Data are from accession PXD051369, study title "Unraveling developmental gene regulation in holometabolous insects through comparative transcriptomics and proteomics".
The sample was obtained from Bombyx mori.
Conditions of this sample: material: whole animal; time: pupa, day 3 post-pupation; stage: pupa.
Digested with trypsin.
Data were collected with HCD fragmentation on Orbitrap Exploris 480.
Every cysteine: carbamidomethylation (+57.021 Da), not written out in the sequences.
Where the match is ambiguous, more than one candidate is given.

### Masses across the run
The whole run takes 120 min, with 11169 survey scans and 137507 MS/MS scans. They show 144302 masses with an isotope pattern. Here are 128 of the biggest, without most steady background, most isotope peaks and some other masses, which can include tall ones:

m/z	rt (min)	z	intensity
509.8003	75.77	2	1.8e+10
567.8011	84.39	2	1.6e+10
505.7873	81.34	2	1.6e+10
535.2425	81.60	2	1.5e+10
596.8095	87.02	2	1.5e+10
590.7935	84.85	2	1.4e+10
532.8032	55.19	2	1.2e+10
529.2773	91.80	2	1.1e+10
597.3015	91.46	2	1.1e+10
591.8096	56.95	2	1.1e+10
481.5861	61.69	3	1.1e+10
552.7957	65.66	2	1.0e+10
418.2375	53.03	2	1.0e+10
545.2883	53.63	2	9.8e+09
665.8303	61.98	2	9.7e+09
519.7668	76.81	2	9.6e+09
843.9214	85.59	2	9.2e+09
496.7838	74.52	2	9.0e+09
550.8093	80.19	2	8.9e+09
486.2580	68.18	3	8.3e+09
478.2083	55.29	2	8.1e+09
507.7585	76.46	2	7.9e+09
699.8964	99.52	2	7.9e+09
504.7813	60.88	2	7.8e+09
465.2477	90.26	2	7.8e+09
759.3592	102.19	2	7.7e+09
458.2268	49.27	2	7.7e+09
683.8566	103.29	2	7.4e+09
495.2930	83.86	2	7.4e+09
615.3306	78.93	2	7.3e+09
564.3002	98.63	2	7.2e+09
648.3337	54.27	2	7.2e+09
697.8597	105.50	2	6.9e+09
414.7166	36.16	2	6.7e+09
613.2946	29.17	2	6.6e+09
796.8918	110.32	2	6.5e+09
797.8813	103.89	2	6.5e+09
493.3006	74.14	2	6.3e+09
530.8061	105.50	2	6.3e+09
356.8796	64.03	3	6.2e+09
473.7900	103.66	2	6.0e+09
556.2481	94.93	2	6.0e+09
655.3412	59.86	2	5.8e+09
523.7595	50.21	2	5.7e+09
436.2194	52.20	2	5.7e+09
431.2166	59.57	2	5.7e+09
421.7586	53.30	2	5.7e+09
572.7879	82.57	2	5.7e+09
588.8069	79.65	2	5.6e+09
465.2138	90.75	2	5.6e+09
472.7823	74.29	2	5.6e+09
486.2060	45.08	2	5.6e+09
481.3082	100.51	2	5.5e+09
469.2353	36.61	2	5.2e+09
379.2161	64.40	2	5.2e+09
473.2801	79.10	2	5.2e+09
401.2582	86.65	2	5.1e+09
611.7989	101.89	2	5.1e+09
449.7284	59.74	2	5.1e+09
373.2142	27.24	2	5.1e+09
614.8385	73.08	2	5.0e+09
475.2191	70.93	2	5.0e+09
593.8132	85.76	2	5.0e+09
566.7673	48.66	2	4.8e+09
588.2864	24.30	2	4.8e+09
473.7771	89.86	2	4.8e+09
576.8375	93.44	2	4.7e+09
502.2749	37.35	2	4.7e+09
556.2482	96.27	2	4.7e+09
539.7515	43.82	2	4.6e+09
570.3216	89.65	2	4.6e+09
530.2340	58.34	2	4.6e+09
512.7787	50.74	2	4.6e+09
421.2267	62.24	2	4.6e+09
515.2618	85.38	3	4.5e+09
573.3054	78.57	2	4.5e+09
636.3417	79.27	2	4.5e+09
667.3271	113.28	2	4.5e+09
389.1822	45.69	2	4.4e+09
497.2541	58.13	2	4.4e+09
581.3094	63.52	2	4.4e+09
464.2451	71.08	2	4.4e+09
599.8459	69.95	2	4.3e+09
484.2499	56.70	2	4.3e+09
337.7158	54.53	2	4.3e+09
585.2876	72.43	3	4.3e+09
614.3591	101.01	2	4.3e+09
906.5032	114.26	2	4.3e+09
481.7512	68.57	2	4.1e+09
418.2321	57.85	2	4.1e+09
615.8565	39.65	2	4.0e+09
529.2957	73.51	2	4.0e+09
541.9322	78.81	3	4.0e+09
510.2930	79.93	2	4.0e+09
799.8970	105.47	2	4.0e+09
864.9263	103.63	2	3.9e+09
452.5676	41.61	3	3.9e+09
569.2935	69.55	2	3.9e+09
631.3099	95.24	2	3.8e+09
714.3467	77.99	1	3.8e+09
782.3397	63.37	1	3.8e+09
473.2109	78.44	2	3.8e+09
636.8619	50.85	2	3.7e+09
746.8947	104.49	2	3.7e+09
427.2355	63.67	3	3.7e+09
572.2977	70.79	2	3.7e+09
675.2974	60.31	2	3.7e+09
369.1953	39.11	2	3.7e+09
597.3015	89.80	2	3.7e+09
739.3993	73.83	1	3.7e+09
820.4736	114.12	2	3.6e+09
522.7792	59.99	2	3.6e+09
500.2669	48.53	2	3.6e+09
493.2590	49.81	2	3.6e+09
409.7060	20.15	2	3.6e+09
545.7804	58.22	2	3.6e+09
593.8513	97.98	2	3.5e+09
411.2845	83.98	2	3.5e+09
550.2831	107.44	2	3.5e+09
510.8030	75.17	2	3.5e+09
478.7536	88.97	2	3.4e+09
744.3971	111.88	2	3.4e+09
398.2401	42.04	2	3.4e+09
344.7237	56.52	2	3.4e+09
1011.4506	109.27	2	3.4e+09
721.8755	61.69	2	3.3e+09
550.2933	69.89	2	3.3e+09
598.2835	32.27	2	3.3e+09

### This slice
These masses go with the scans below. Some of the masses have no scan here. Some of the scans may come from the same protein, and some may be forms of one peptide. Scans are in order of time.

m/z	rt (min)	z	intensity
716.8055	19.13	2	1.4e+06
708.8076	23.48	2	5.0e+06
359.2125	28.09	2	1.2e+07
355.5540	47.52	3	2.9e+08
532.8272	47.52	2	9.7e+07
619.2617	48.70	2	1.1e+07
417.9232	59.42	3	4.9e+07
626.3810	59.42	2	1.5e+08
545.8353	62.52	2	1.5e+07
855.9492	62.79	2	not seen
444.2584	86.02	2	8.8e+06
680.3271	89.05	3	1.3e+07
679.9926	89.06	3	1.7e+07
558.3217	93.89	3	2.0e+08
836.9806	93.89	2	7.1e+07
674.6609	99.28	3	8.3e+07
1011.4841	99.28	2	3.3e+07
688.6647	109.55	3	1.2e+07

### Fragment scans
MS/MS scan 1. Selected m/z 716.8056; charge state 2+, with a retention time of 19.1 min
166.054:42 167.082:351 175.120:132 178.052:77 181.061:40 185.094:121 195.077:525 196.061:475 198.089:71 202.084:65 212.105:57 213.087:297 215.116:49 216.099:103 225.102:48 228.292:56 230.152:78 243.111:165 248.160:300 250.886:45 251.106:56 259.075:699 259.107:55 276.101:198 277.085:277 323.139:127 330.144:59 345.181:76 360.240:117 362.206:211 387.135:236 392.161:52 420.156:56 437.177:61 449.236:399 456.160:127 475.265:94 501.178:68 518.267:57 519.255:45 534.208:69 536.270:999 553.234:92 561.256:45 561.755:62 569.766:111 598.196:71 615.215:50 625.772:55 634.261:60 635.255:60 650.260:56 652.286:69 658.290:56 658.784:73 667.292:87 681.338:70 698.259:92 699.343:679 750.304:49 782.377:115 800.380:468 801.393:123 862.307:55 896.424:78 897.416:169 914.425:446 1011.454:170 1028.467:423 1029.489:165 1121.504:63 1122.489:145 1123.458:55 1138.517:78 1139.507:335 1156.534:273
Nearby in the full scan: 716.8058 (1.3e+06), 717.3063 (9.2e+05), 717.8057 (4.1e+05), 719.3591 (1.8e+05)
Fragment annotation:
248.160: y2 +TK
362.206: y3 +N
449.236: y4 +S
536.270: y5 +S
699.343: y6 +Y
800.380: y7 +T
914.425: y8 +N
1028.467: y9 +N
1156.534: y10 +Q
652.286: y11²⁺ +M[Oxidation]
277.085: b2 +EM[Oxidation]
230.152: y2-H2O
345.181: y3-NH3
782.377: y7-H2O
896.424: y8-H2O
1011.454: y9-NH3
1138.517: y10-H2O
1139.507: y10-NH3
569.766: y10-H2O²⁺
213.087: b2-CH4SO
259.075: b2-H2O
387.135: b3-H2O
501.178: b4-H2O
615.215: b5-H2O
198.089: int NT-H2O
202.084: int SN
215.116: int QN-CO
216.099: int NT
243.111: int QN
251.106: int YS
276.101: int M[Oxidation]Q
330.144: int NNT
Peptide: EM[Oxidation]QNNTYSSNTK (prob. 99%)
From: Probable enoyl-CoA hydratase, mitochondrial (101745599, A0A8R2QYV5)

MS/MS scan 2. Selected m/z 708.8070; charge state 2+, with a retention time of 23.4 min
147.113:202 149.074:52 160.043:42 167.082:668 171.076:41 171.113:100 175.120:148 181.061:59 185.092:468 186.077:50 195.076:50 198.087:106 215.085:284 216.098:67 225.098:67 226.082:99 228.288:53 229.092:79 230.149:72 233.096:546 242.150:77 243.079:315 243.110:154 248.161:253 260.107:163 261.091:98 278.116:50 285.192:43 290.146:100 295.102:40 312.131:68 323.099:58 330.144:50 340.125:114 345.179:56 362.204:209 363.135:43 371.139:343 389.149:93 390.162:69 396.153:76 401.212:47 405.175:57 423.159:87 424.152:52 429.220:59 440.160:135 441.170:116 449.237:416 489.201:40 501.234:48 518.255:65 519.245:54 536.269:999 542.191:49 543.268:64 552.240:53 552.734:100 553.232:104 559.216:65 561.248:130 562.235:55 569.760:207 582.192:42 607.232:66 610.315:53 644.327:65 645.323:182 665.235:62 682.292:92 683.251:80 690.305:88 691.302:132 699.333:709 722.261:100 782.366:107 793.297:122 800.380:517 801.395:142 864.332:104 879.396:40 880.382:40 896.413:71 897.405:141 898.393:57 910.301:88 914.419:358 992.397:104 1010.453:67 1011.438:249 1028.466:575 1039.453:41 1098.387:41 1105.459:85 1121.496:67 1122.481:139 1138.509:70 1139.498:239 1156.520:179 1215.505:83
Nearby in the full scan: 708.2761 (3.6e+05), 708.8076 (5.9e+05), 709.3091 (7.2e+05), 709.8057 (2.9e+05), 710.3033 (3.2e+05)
Compared with scan 1, the neutral mass is about 16.00 Da lighter. Recurring here: scan 1's y3, y4, y5, y6, y7, y8, y9 and y10. Shifted by that mass: scan 1's b2 to 261.091.
Fragment annotation:
147.113: y1 +K
248.161: y2 +T
362.204: y3 +N
449.237: y4 +S
536.269: y5 +S
699.333: y6 +Y
800.380: y7 +T
914.419: y8 +N
1028.466: y9 +N
1156.520: y10 +Q
261.091: b2 +EM
389.149: b3 +Q
230.149: y2-H2O
345.179: y3-NH3
518.255: y5-H2O
519.245: y5-NH3
782.366: y7-H2O
896.413: y8-H2O
897.405: y8-NH3
1010.453: y9-H2O
1011.438: y9-NH3
1138.509: y10-H2O
1139.498: y10-NH3
569.760: y10-H2O²⁺
243.079: b2-H2O
371.139: b3-H2O
233.096: a2
198.087: int NT-H2O
216.098: int NT
229.092: int NN
243.110: int QN
260.107: int MQ
312.131: int NNT-H2O
330.144: int NNT
390.162: int SSNT
Peptide: EMQNNTYSSNTK (prob. 99%)
From: Probable enoyl-CoA hydratase, mitochondrial (101745599, A0A8R2QYV5)

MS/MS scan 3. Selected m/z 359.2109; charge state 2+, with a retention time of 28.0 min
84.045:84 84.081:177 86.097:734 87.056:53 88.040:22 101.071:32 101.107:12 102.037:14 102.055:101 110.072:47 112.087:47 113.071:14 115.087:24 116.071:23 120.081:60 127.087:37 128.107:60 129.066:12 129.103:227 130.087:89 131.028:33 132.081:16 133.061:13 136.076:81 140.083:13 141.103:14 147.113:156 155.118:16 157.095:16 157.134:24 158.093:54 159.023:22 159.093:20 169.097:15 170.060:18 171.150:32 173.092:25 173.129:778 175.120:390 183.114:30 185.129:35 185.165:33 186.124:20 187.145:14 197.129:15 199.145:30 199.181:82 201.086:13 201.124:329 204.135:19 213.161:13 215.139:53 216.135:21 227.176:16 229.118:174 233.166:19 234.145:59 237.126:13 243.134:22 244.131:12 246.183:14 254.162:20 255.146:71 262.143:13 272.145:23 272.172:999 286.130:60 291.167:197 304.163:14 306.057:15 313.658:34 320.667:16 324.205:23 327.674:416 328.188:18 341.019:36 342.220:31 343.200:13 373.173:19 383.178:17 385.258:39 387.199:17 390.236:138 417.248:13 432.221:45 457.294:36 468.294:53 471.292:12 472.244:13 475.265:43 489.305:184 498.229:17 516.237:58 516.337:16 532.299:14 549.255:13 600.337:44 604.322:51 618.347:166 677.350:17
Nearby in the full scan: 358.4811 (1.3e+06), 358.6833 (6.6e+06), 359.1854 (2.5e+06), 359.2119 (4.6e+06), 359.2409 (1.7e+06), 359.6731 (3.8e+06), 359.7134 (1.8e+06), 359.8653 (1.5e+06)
Fragment annotation:
147.113: y1 +K
234.145: y2 +S
291.167: y3 +G
390.236: y4 +V
489.305: y5 +V
618.347: y6 +E
229.118: b2 +VE
328.188: b3 +V
129.103: y1-H2O
130.087: y1-NH3
216.135: y2-H2O
471.292: y5-H2O
600.337: y6-H2O
201.124: a2
244.131: int VGS
343.200: int VVGS
84.045: immonium E-H2O
84.081: immonium K-NH3
101.107: immonium K
102.055: immonium E
Peptide: VEVVGSK (prob. 95%)
From: Probable enoyl-CoA hydratase, mitochondrial (101745599, A0A8R2QYV5)

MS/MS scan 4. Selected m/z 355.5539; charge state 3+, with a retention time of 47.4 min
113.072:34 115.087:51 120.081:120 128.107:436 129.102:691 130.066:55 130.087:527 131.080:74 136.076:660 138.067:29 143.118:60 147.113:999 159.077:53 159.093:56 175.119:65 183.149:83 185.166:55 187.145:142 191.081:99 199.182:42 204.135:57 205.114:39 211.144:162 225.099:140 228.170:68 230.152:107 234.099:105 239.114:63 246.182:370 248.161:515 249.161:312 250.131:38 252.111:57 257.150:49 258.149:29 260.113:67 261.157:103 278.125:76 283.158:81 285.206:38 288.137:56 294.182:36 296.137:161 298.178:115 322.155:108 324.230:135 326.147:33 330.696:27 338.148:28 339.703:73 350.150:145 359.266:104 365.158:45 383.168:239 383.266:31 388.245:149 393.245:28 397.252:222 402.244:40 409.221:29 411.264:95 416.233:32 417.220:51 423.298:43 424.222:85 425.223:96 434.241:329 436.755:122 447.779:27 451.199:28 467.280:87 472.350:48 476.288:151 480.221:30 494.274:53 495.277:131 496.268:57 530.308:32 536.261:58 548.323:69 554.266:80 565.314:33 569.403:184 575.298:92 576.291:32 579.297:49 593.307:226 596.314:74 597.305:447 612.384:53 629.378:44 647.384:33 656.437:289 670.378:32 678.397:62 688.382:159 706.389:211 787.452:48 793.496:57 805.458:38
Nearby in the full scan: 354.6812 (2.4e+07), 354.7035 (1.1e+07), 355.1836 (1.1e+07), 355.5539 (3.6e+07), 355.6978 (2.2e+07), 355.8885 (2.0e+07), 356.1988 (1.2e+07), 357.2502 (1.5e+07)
Fragment annotation:
147.113: y1 +K
246.182: y2 +V
359.266: y3 +I
472.350: y4 +L
569.403: y5 +P
285.206: y5²⁺
656.437: y6 +S
793.496: y7 +H
397.252: y7²⁺
447.779: y8²⁺ +T
476.288: y9²⁺ +G
409.221: b4
205.114: b4²⁺
593.307: b6 +SP
706.389: b7 +L
129.102: y1-H2O
130.087: y1-NH3
228.170: y2-H2O
388.245: y7-H2O²⁺
467.280: y9-H2O²⁺
575.298: b6-H2O
688.382: b7-H2O
143.118: a2
565.314: a6
678.397: a7
278.125: int GTH-H2O
296.137: int GTH
298.178: int SPL
322.155: int HSP
324.230: int PLI
326.147: int THS
383.168: int GTHS
411.264: int SPLI
423.298: int PLIV
Peptide: IGTHSPLIVK (prob. 99%)
From: Probable enoyl-CoA hydratase, mitochondrial (101745599, A0A8R2QYV5)

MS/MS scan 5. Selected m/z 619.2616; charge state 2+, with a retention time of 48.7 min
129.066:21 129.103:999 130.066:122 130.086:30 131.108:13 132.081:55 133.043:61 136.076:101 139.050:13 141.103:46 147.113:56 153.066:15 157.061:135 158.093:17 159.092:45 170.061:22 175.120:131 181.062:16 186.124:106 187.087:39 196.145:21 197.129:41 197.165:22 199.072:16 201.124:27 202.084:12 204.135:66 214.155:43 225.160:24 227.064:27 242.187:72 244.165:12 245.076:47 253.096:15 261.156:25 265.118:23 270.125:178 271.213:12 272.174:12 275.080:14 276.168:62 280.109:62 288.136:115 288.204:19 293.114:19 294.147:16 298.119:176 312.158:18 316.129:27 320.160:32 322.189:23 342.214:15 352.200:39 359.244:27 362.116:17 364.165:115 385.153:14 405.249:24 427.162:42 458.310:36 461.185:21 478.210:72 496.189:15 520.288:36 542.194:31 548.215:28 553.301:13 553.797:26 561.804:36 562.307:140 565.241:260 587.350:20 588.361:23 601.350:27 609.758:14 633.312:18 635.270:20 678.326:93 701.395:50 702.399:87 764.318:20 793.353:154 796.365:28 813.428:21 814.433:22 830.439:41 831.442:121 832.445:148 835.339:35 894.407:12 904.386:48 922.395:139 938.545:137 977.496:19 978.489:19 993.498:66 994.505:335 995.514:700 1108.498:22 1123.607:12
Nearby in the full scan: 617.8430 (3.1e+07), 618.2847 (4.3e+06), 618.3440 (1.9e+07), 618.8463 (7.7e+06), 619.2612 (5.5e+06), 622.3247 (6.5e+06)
Fragment annotation:
147.113: y1 +K
204.135: y2 +G
364.165: y3 +C
478.210: y4 +N
565.241: y5 +S
678.326: y6 +I
793.353: y7 +D
922.395: y8 +E
316.129: b2 +EW
129.103: y1-H2O
130.086: y1-NH3
186.124: y2-H2O
461.185: y4-NH3
548.215: y5-NH3
904.386: y8-H2O
298.119: b2-H2O
427.162: b3-H2O
542.194: b4-H2O
288.136: a2
362.116: int SNC
133.043: immonium C(cam)
159.092: immonium W
Peptide: EWEDISNCGK (prob. 99%)
From: Probable enoyl-CoA hydratase, mitochondrial (101745599, A0A8R2QYV5)

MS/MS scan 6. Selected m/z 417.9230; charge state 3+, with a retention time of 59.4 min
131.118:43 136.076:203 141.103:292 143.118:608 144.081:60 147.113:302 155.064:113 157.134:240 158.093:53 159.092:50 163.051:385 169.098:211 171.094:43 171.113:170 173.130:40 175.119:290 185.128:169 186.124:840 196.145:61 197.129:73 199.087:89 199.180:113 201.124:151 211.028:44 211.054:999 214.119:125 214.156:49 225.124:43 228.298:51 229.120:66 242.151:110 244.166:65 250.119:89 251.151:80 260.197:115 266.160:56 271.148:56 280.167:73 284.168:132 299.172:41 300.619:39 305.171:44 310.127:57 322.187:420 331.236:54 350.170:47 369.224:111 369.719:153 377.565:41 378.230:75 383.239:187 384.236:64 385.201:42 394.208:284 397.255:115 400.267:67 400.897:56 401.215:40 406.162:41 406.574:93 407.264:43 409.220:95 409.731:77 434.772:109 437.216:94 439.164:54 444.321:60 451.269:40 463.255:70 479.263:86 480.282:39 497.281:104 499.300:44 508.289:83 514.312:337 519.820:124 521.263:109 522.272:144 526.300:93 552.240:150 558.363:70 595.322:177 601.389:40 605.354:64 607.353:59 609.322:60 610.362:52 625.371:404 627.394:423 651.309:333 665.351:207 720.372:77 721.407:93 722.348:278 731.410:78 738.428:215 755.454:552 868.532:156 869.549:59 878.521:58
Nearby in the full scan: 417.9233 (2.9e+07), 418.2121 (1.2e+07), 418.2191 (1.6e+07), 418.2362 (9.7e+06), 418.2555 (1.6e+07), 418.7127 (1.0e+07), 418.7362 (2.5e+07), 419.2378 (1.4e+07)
Fragment annotation:
147.113: y1 +K
244.166: y2 +P
400.267: y3 +R
514.312: y4 +N
627.394: y5 +L
755.454: y6 +Q
378.230: y6²⁺
868.532: y7 +I
434.772: y7²⁺
519.820: y9²⁺ +GL
214.119: b2 +NV
625.371: b6
383.239: y3-NH3
497.281: y4-NH3
610.362: y5-NH3
738.428: y6-NH3
369.719: y6-NH3²⁺
480.282: b5-NH3
607.353: b6-H2O
186.124: a2
384.236: int LNR
Peptide: NVGLIQLNRPK (prob. 99%)
From: Probable enoyl-CoA hydratase, mitochondrial (101745599, A0A8R2QYV5)

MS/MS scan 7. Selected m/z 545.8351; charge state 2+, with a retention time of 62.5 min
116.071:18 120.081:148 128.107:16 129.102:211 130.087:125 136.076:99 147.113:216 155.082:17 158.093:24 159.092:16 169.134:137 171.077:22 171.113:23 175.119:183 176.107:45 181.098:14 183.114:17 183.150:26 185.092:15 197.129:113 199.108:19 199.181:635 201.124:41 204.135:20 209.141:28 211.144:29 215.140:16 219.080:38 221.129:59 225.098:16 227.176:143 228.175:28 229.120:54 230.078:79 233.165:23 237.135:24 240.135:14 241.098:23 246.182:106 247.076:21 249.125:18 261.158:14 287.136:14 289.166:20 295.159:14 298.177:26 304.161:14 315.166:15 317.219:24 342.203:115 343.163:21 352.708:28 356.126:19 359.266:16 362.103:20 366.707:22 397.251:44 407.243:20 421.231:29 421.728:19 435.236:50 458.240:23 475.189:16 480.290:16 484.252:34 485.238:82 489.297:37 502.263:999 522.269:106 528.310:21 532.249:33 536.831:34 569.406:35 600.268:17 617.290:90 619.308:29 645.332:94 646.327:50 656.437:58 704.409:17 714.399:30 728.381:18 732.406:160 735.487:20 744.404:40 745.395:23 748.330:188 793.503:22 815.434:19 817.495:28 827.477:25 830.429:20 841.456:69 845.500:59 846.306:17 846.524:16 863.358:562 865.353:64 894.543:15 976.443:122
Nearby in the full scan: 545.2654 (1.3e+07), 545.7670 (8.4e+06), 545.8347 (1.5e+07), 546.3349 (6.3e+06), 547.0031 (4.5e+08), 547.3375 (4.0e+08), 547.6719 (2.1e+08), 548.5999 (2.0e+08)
Compared with scan 4, this peptide measures about 26.02 Da heavier. The peaks in common include scan 4's y1, y2, y3, y5, y6, y7 and y7²⁺. Moved by the same mass: that scan's b4 to 435.236, b7 to 732.406.
Fragment annotation:
147.113: y1 +K
246.182: y2 +V
359.266: y3 +I
569.406: y5 +PL
656.437: y6 +S
793.503: y7 +H
397.251: y7²⁺
894.543: y8 +T
197.129: b2 +[Delta:H(2)C(2)]-IG
298.177: b3 +T
435.236: b4 +H
522.269: b5 +S
732.406: b7 +PL
366.707: b7²⁺
129.102: y1-H2O
130.087: y1-NH3
714.399: b7-H2O
827.477: b8-H2O
169.134: a2
407.243: a4
704.409: a7
536.831: precursor-H2O²⁺
Peptide: [Delta:H(2)C(2)]-IGTHSPLIVK (prob. 75%)
From: Probable enoyl-CoA hydratase, mitochondrial (101745599, A0A8R2QYV5), if the peptide is right

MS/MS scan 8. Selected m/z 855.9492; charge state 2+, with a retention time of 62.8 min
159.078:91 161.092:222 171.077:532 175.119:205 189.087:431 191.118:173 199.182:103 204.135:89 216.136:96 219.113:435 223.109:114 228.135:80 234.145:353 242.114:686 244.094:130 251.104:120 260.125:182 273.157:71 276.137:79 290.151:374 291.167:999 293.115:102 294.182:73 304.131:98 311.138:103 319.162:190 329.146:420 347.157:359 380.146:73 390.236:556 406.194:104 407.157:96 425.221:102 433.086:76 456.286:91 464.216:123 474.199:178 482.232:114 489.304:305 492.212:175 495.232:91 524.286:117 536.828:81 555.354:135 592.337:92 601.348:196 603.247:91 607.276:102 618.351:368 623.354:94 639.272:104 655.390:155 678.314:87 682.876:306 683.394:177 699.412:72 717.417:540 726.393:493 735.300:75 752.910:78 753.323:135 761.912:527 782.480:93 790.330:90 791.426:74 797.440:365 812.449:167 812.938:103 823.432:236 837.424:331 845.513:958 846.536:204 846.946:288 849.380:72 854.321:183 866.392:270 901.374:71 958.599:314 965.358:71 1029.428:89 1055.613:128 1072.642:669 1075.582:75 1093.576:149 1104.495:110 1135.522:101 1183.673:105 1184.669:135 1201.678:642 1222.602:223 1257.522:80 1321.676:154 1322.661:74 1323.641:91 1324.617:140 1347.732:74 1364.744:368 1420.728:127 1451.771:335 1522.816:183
Compared with scan 3, this peptide measures about 993.48 Da heavier. Shared peaks include scan 3's y2, y3, y4, y5 and y6. Shifted by that mass: that scan's b2 to 1222.602 (b11 here), b3 to 1321.676 (b12 here).
Fragment annotation:
234.145: y2 +SK
291.167: y3 +G
390.236: y4 +V
489.304: y5 +V
618.351: y6 +E
717.417: y7 +V
845.513: y8 +K
958.599: y9 +I
1072.642: y10 +N
536.828: y10²⁺
1201.678: y11 +E
601.348: y11²⁺
1364.744: y12 +Y
682.876: y12²⁺
1451.771: y13 +S
726.393: y13²⁺
1522.816: y14 +A
761.912: y14²⁺
189.087: b2 +ST
260.125: b3 +A
347.157: b4 +S
639.272: b6 +YE
866.392: b8 +NI
1222.602: b11 +KVE
1321.676: b12 +V
1420.728: b13 +V
216.136: y2-H2O
273.157: y3-H2O
699.412: y7-H2O
1055.613: y10-NH3
1183.673: y11-H2O
1184.669: y11-NH3
592.337: y11-H2O²⁺
1347.732: y12-NH3
752.910: y14-H2O²⁺
171.077: b2-H2O
242.114: b3-H2O
329.146: b4-H2O
492.212: b5-H2O
735.300: b7-H2O
161.092: a2
319.162: a4
846.946: precursor-H2O²⁺
159.078: int AS
223.109: int SY-CO
228.135: int NI
244.094: int EN
251.104: int SY
293.115: int YE
380.146: int SYE
407.157: int YEN
456.286: int KVEV
Peptide: STASYENIKVEVVGSK (prob. 99%)
From: Probable enoyl-CoA hydratase, mitochondrial (101745599, A0A8R2QYV5)

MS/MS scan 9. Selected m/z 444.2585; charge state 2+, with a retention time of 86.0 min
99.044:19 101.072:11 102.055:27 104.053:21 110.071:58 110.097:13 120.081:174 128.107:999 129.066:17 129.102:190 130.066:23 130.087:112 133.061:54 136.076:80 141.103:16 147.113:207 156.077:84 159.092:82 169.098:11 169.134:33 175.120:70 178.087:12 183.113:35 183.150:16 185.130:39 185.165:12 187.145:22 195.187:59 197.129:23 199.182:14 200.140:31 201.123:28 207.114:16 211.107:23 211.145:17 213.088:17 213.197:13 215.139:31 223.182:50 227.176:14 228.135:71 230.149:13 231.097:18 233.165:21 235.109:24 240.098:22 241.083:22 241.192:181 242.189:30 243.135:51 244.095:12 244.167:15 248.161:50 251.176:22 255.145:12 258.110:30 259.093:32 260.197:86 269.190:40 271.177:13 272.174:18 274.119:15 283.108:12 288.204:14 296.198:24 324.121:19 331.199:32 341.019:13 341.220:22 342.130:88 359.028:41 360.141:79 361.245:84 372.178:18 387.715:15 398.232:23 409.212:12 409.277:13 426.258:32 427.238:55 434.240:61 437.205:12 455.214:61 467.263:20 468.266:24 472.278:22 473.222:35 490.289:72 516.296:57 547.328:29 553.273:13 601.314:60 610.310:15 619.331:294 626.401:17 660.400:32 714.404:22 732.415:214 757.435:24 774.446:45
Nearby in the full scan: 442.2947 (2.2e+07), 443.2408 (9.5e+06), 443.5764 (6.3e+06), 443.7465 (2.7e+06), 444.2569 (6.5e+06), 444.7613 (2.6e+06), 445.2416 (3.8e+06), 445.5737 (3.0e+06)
Fragment annotation:
147.113: y1 +K
260.197: y2 +I
361.245: y3 +T
490.289: y4 +E
619.331: y5 +E
732.415: y6 +L
269.190: b2 +[Acetyl]-LL
398.232: b3 +E
129.102: y1-H2O
130.087: y1-NH3
242.189: y2-H2O
472.278: y4-H2O
601.314: y5-H2O
714.404: y6-H2O
251.176: b2-H2O
610.310: b5-H2O
128.107: a1
241.192: a2
187.145: int TI-CO
197.129: int TI-H2O
213.088: int ET-H2O
215.139: int TI
231.097: int ET
241.083: int EE-H2O
243.135: int LE
259.093: int EE
342.130: int EET-H2O
360.141: int EET
372.178: int LEE
473.222: int LEET
102.055: immonium E
Peptide: [Acetyl]-LLEETIK (prob. 85%)
From: Probable enoyl-CoA hydratase, mitochondrial (101745599, A0A8R2QYV5)

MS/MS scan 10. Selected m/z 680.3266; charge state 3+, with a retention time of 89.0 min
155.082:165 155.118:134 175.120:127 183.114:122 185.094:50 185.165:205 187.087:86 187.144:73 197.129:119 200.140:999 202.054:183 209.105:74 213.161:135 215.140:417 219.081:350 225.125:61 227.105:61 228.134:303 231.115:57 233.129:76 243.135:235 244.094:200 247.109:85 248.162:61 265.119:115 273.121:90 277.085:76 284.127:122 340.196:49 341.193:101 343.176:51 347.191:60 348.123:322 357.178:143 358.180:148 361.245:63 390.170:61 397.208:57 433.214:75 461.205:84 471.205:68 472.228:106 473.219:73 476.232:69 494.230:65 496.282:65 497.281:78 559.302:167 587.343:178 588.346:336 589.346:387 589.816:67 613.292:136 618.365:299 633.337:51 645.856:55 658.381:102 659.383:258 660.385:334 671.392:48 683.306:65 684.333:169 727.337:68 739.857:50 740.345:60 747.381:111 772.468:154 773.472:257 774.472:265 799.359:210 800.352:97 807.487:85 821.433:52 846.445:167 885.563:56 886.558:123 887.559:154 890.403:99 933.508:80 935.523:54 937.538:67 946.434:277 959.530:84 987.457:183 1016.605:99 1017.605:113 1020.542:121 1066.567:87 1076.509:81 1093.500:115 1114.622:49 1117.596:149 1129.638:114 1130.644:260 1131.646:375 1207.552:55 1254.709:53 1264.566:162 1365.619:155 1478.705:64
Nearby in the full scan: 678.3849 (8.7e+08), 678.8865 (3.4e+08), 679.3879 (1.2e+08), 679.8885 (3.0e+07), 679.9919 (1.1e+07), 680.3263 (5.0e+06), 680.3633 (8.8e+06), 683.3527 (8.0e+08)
Fragment annotation:
347.191: y3 +AEK
476.232: y4 +E
613.292: y5 +H
684.333: y6 +A
799.359: y7 +D
946.434: y8 +F
1093.500: y9 +F
1207.552: y10 +N
1264.566: y11 +G
1365.619: y12 +T
683.306: y12²⁺
1478.705: y13 +L
739.857: y13²⁺
219.081: b2 +AM[Oxidation]
348.123: b3 +E
461.205: b4 +I
155.082: b2-CH4SO
284.127: b3-CH4SO
397.208: b4-CH4SO
496.282: b5-CH4SO
433.214: a4
Peptide: AM[Oxidation]EIVLTGNFFDAHEAEK selected as M+1 (prob. 99%)
From: Probable enoyl-CoA hydratase, mitochondrial (101745599, A0A8R2QYV5)

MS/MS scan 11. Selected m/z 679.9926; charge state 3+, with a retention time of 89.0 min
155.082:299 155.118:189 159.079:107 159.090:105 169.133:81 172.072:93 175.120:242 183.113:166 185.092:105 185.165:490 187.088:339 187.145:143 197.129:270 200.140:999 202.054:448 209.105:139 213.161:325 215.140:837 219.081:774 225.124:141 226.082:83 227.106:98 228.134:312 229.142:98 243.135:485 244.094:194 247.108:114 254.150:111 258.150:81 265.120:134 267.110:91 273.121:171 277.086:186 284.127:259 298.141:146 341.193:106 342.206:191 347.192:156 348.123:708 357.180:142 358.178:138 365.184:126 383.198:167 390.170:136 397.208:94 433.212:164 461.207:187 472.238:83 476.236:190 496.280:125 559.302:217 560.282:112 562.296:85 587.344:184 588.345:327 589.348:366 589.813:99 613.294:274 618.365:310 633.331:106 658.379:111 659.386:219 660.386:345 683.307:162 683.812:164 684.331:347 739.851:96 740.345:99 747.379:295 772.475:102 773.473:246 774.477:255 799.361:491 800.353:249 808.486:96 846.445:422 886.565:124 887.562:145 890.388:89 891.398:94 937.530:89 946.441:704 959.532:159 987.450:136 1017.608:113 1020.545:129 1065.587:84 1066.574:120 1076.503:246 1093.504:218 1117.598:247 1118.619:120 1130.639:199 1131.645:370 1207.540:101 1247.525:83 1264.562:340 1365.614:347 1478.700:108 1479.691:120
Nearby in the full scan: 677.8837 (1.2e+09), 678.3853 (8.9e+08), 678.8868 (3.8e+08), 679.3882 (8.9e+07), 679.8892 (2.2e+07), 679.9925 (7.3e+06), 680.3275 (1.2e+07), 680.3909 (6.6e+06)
Fragment annotation:
347.192: y3 +AEK
476.236: y4 +E
613.294: y5 +H
684.331: y6 +A
799.361: y7 +D
1093.504: y9 +FF
1207.540: y10 +N
1264.562: y11 +G
1365.614: y12 +T
683.307: y12²⁺
1478.700: y13 +L
739.851: y13²⁺
219.081: b2 +AM[Oxidation]
348.123: b3 +E
461.207: b4 +I
560.282: b5 +V
1247.525: y11-NH3
155.082: b2-CH4SO
284.127: b3-CH4SO
397.208: b4-CH4SO
496.280: b5-CH4SO
433.212: a4
273.121: int TGN
390.170: int M[Oxidation]EI
683.812: y12²⁺ isotope
1479.691: y13 isotope
Peptide: AM[Oxidation]EIVLTGNFFDAHEAEK (prob. 99%)
From: Probable enoyl-CoA hydratase, mitochondrial (101745599, A0A8R2QYV5)

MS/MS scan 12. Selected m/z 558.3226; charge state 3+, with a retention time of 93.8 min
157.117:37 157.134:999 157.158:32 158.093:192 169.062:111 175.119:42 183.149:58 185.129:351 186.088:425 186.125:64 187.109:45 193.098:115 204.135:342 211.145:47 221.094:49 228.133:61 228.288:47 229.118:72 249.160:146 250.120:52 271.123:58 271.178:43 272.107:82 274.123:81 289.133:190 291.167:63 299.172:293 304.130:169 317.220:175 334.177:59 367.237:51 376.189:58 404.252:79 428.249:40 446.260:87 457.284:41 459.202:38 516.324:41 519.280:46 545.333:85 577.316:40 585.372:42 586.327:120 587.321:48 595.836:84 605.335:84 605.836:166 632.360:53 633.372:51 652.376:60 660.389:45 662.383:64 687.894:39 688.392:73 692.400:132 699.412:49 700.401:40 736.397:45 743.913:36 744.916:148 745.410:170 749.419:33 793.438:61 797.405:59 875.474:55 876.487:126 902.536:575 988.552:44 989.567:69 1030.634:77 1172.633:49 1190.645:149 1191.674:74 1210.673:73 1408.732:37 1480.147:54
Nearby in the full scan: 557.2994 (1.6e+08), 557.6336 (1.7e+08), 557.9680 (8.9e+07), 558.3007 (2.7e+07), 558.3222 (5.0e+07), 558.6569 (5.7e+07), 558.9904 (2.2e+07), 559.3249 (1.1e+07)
Fragment annotation:
204.135: y2 +GK
317.220: y3 +L
446.260: y4 +E
545.333: y5 +V
692.400: y6 +F
902.536: y8 +PL
1030.634: y9 +K
595.836: y10²⁺ +C
652.376: y11²⁺ +L
687.894: y12²⁺ +A
744.916: y13²⁺ +N
185.129: b2 +AL
299.172: b3 +N
186.125: y2-H2O
187.109: y2-NH3
428.249: y4-H2O
587.321: y10-NH3²⁺
736.397: y13-NH3²⁺
1210.673: b11-NH3
605.836: b11-NH3²⁺
157.134: a2
271.178: a3
158.093: int NA-CO
183.149: int PL-CO
186.088: int NA
211.145: int PL
228.133: int LN
229.118: int VE
274.123: int LC
289.133: int CK
376.189: int FVE
457.284: int PLFV
459.202: int NALC
586.327: int PLFVE
699.412: int PLFVEL
Peptide: ALNALCKPLFVELGK (prob. 99%)
From: Probable enoyl-CoA hydratase, mitochondrial (101745599, A0A8R2QYV5)

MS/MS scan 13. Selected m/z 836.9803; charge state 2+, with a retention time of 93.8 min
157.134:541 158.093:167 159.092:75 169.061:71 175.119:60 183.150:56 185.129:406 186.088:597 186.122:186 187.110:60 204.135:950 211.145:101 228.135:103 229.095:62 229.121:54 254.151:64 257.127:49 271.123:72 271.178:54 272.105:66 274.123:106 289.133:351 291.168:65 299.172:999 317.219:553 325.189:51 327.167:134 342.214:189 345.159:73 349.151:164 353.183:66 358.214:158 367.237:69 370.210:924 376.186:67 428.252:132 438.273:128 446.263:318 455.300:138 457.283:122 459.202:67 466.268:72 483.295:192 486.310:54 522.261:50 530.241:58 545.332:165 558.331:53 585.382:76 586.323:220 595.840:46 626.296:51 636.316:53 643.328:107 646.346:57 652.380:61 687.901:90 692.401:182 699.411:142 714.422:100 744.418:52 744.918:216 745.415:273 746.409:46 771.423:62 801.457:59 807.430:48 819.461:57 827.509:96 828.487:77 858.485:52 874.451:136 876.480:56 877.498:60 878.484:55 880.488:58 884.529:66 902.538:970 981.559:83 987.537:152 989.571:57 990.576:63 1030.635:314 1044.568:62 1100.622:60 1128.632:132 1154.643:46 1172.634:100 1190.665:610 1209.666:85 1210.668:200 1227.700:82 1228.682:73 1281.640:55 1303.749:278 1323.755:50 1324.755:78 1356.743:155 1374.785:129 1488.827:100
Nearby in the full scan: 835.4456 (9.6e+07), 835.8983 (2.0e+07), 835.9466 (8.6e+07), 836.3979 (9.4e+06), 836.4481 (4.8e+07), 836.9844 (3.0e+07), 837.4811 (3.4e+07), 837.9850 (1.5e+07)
Same neutral mass as scan 12, in a different charge state and at about the same time. The peaks in common include scan 12's y5, y6, y8, y9, y10²⁺, y11²⁺, y12²⁺ and y13²⁺.
Fragment annotation:
204.135: y2 +GK
317.219: y3 +L
446.263: y4 +E
545.332: y5 +V
692.401: y6 +F
902.538: y8 +PL
1030.635: y9 +K
1190.665: y10 +C
595.840: y10²⁺
1303.749: y11 +L
652.380: y11²⁺
1374.785: y12 +A
687.901: y12²⁺
1488.827: y13 +N
744.918: y13²⁺
801.457: y14²⁺ +L
185.129: b2 +AL
299.172: b3 +N
370.210: b4 +A
483.295: b5 +L
643.328: b6 +C
771.423: b7 +K
981.559: b9 +PL
1128.632: b10 +F
1227.700: b11 +V
1356.743: b12 +E
186.122: y2-H2O
187.110: y2-NH3
428.252: y4-H2O
884.529: y8-H2O
353.183: b4-NH3
466.268: b5-NH3
626.296: b6-NH3
1210.668: b11-NH3
157.134: a2
271.178: a3
342.214: a4
455.300: a5
158.093: int NA-CO
183.150: int PL-CO
186.088: int NA
211.145: int PL
228.135: int LN
229.121: int VE
274.123: int LC
289.133: int CK
345.159: int ALC
358.214: int PLF
376.186: int FVE
457.283: int PLFV
459.202: int NALC
486.310: int KPLF
586.323: int PLFVE
699.411: int PLFVEL
745.415: y13²⁺ isotope
Peptide: ALNALCKPLFVELGK (prob. 99%)
From: Probable enoyl-CoA hydratase, mitochondrial (101745599, A0A8R2QYV5)

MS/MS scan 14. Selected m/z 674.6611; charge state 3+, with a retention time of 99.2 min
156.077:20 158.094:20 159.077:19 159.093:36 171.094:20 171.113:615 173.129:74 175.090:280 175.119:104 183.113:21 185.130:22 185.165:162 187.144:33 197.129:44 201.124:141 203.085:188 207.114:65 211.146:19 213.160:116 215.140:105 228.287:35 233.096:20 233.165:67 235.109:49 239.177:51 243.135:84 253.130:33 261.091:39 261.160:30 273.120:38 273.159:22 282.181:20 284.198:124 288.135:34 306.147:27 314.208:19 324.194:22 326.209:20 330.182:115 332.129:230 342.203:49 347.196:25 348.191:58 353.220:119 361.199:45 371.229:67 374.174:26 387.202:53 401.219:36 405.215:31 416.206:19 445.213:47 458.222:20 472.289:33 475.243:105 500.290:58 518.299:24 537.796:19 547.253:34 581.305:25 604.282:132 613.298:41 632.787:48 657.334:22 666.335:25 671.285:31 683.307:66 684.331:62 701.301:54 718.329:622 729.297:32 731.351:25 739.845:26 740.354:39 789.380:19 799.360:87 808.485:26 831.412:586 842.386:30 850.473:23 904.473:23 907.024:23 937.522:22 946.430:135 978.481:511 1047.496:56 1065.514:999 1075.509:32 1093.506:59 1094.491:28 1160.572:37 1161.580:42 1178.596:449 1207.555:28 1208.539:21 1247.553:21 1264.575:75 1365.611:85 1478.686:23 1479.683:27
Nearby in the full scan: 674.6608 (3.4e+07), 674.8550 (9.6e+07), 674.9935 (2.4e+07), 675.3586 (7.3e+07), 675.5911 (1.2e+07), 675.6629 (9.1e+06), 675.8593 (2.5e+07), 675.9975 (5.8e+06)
Relative to scan 11, this peptide measures about 15.99 Da lighter. Shared peaks include that scan's y7, y9, y10, y11, y12, y12²⁺, y13 and y13²⁺. Moved by the same mass: scan 11's b2 to 203.085, b3 to 332.129, b4 to 445.213.
Fragment annotation:
347.196: y3 +AEK
613.298: y5 +HE
684.331: y6 +A
799.360: y7 +D
946.430: y8 +F
1093.506: y9 +F
547.253: y9²⁺
1207.555: y10 +N
604.282: y10²⁺
1264.575: y11 +G
632.787: y11²⁺
1365.611: y12 +T
683.307: y12²⁺
1478.686: y13 +L
739.845: y13²⁺
789.380: y14²⁺ +V
203.085: b2 +AM
332.129: b3 +E
445.213: b4 +I
458.222: y4-H2O
1247.553: y11-NH3
175.090: a2
1479.683: y13 isotope
Peptide: AMEIVLTGNFFDAHEAEK (prob. 99%)
From: Probable enoyl-CoA hydratase, mitochondrial (101745599, A0A8R2QYV5)
Likely also present: AVLSFINENWR, 2+, precursor 674.86. Ions: b2 171.113, y1 175.119, b3 284.198, y2 361.199, b4 371.229, y3 475.243, b5 518.299, y5 718.329, y6 831.412, y7 978.481, y8 1065.514, y9 1178.596

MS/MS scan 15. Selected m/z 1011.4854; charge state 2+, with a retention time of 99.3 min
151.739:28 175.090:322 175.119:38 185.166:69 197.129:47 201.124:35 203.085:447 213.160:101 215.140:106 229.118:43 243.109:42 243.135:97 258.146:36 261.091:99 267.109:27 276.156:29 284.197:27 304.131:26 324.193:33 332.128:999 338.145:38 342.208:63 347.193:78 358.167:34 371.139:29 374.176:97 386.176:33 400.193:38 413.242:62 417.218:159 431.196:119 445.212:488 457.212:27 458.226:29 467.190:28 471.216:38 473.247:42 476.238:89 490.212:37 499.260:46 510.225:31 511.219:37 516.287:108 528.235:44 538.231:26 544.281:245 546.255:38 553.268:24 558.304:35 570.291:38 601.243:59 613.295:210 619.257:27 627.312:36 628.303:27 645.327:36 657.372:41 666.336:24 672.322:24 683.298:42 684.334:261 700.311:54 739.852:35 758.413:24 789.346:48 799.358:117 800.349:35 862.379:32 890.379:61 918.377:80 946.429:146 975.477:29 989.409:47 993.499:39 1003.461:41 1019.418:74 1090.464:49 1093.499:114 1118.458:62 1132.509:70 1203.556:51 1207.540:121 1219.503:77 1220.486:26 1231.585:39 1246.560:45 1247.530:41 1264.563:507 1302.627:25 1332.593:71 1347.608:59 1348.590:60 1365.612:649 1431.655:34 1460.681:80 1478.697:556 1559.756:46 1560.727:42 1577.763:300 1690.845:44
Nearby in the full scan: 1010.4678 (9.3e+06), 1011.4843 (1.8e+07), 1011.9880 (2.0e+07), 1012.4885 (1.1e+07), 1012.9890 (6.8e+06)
The same neutral mass as scan 14, in a different charge state and at about the same time. Shared peaks include that scan's y7, y8, y9, y10, y11, y12, y13 and y13²⁺.
Fragment annotation:
276.156: y2 +EK
347.193: y3 +A
476.238: y4 +E
613.295: y5 +H
684.334: y6 +A
799.358: y7 +D
946.429: y8 +F
1093.499: y9 +F
1207.540: y10 +N
1264.563: y11 +G
1365.612: y12 +T
1478.697: y13 +L
739.852: y13²⁺
1577.763: y14 +V
1690.845: y15 +I
203.085: b2 +AM
332.128: b3 +E
445.212: b4 +I
544.281: b5 +V
657.372: b6 +L
758.413: b7 +T
258.146: y2-H2O
458.226: y4-H2O
1246.560: y11-H2O
1247.530: y11-NH3
1347.608: y12-H2O
1348.590: y12-NH3
1460.681: y13-H2O
1559.756: y14-H2O
1560.727: y14-NH3
175.090: a2
304.131: a3
417.218: a4
516.287: a5
185.166: int IV-CO
197.129: int LT-H2O
213.160: int IV
215.140: int LT
243.135: int EI
261.091: int ME
267.109: int HE
338.145: int AHE
374.176: int MEI
467.190: int HEAE
473.247: int MEIV
Peptide: AMEIVLTGNFFDAHEAEK (prob. 99%)
From: Probable enoyl-CoA hydratase, mitochondrial (101745599, A0A8R2QYV5)

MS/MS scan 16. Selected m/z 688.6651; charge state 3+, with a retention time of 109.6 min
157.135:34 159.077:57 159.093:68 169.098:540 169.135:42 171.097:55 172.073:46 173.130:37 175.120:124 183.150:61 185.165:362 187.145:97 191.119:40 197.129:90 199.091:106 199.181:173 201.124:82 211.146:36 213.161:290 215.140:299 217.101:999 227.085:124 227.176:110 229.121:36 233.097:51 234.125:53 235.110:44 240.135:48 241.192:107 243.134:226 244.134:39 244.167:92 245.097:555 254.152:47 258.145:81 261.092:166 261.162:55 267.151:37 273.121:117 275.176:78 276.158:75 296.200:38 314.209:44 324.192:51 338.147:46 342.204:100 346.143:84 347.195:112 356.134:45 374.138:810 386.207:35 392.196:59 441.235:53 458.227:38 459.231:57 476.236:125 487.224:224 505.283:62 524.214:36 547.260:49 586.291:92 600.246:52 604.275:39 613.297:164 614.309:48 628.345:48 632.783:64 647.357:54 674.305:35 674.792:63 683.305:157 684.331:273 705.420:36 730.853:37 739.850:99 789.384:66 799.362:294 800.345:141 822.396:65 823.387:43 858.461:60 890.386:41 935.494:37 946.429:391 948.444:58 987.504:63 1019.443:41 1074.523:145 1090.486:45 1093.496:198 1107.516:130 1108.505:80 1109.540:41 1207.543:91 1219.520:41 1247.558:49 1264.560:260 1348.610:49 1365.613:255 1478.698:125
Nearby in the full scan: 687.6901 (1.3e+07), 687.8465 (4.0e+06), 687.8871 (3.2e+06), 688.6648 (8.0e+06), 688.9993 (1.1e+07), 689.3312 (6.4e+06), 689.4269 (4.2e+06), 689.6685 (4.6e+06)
Relative to scan 14, the neutral mass is about 42.01 Da heavier. Recurring here: scan 14's y10²⁺, y11, y11²⁺, y12, y12²⁺, y13, y13²⁺ and y14²⁺. Moved by the same mass: scan 14's b2 to 245.097, b3 to 374.138, b4 to 487.224.
Fragment annotation:
276.158: y2 +EK
347.195: y3 +A
476.236: y4 +E
613.297: y5 +H
684.331: y6 +A
799.362: y7 +D
946.429: y8 +F
1093.496: y9 +F
547.260: y9²⁺
1207.543: y10 +N
604.275: y10²⁺
1264.560: y11 +G
632.783: y11²⁺
1365.613: y12 +T
683.305: y12²⁺
1478.698: y13 +L
739.850: y13²⁺
789.384: y14²⁺ +V
245.097: b2 +[Acetyl]-AM
374.138: b3 +E
487.224: b4 +I
586.291: b5 +V
258.145: y2-H2O
458.227: y4-H2O
674.305: y12-H2O²⁺
674.792: y12-NH3²⁺
730.853: y13-H2O²⁺
227.085: b2-H2O
356.134: b3-H2O
217.101: a2
346.143: a3
459.231: a4
159.077: int TG
172.073: int GN
185.165: int IV-CO
187.145: int LT-CO
197.129: int LT-H2O
213.161: int IV
215.140: int LT
233.097: int ME-CO
243.134: int EI
261.092: int ME
273.121: int TGN
296.200: int VLT-H2O
314.209: int VLT
324.192: int EIV-H2O
338.147: int AHE
342.204: int EIV
386.207: int LTGN
524.214: int NFFD
Peptide: [Acetyl]-AMEIVLTGNFFDAHEAEK (prob. 80%)
From: Probable enoyl-CoA hydratase, mitochondrial (101745599, A0A8R2QYV5), if the peptide is right

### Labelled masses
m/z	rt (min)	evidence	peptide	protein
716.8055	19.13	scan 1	EM[Oxidation]QNNTYSSNTK	Probable enoyl-CoA hydratase, mitochondrial (A0A8R2QYV5)
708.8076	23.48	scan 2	EMQNNTYSSNTK	Probable enoyl-CoA hydratase, mitochondrial (A0A8R2QYV5)
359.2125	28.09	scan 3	VEVVGSK	Probable enoyl-CoA hydratase, mitochondrial (A0A8R2QYV5)
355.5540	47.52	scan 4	IGTHSPLIVK	Probable enoyl-CoA hydratase, mitochondrial (A0A8R2QYV5)
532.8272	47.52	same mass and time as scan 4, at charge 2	IGTHSPLIVK	Probable enoyl-CoA hydratase, mitochondrial (A0A8R2QYV5)
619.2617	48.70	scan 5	EWEDISNCGK	Probable enoyl-CoA hydratase, mitochondrial (A0A8R2QYV5)
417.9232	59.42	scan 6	NVGLIQLNRPK	Probable enoyl-CoA hydratase, mitochondrial (A0A8R2QYV5)
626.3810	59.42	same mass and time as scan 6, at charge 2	NVGLIQLNRPK	Probable enoyl-CoA hydratase, mitochondrial (A0A8R2QYV5)
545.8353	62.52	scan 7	[Delta:H(2)C(2)]-IGTHSPLIVK (uncertain)	Probable enoyl-CoA hydratase, mitochondrial (A0A8R2QYV5), if the peptide is right
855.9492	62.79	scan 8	STASYENIKVEVVGSK	Probable enoyl-CoA hydratase, mitochondrial (A0A8R2QYV5)
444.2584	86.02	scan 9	[Acetyl]-LLEETIK	Probable enoyl-CoA hydratase, mitochondrial (A0A8R2QYV5)
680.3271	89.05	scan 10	AM[Oxidation]EIVLTGNFFDAHEAEK selected as M+1	Probable enoyl-CoA hydratase, mitochondrial (A0A8R2QYV5)
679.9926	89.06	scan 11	AM[Oxidation]EIVLTGNFFDAHEAEK	Probable enoyl-CoA hydratase, mitochondrial (A0A8R2QYV5)
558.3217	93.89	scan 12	ALNALCKPLFVELGK	Probable enoyl-CoA hydratase, mitochondrial (A0A8R2QYV5)
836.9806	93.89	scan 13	ALNALCKPLFVELGK	Probable enoyl-CoA hydratase, mitochondrial (A0A8R2QYV5)
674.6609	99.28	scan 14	AMEIVLTGNFFDAHEAEK	Probable enoyl-CoA hydratase, mitochondrial (A0A8R2QYV5)
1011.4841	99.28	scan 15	AMEIVLTGNFFDAHEAEK	Probable enoyl-CoA hydratase, mitochondrial (A0A8R2QYV5)
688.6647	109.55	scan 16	[Acetyl]-AMEIVLTGNFFDAHEAEK (uncertain)	Probable enoyl-CoA hydratase, mitochondrial (A0A8R2QYV5), if the peptide is right

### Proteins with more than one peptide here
- Scans 1, 2, 3, 4, 5, 6, 8, 9, 10, 11, 12, 13, 14 and 15: 9 peptides of Probable enoyl-CoA hydratase, mitochondrial (101745599, A0A8R2QYV5). These scans cover residues 35-50, 52-77, 108-119, 125-134, 194-211, 224-230 and 235-244 of its 296 residues. Scans 7 and 16 may belong here too.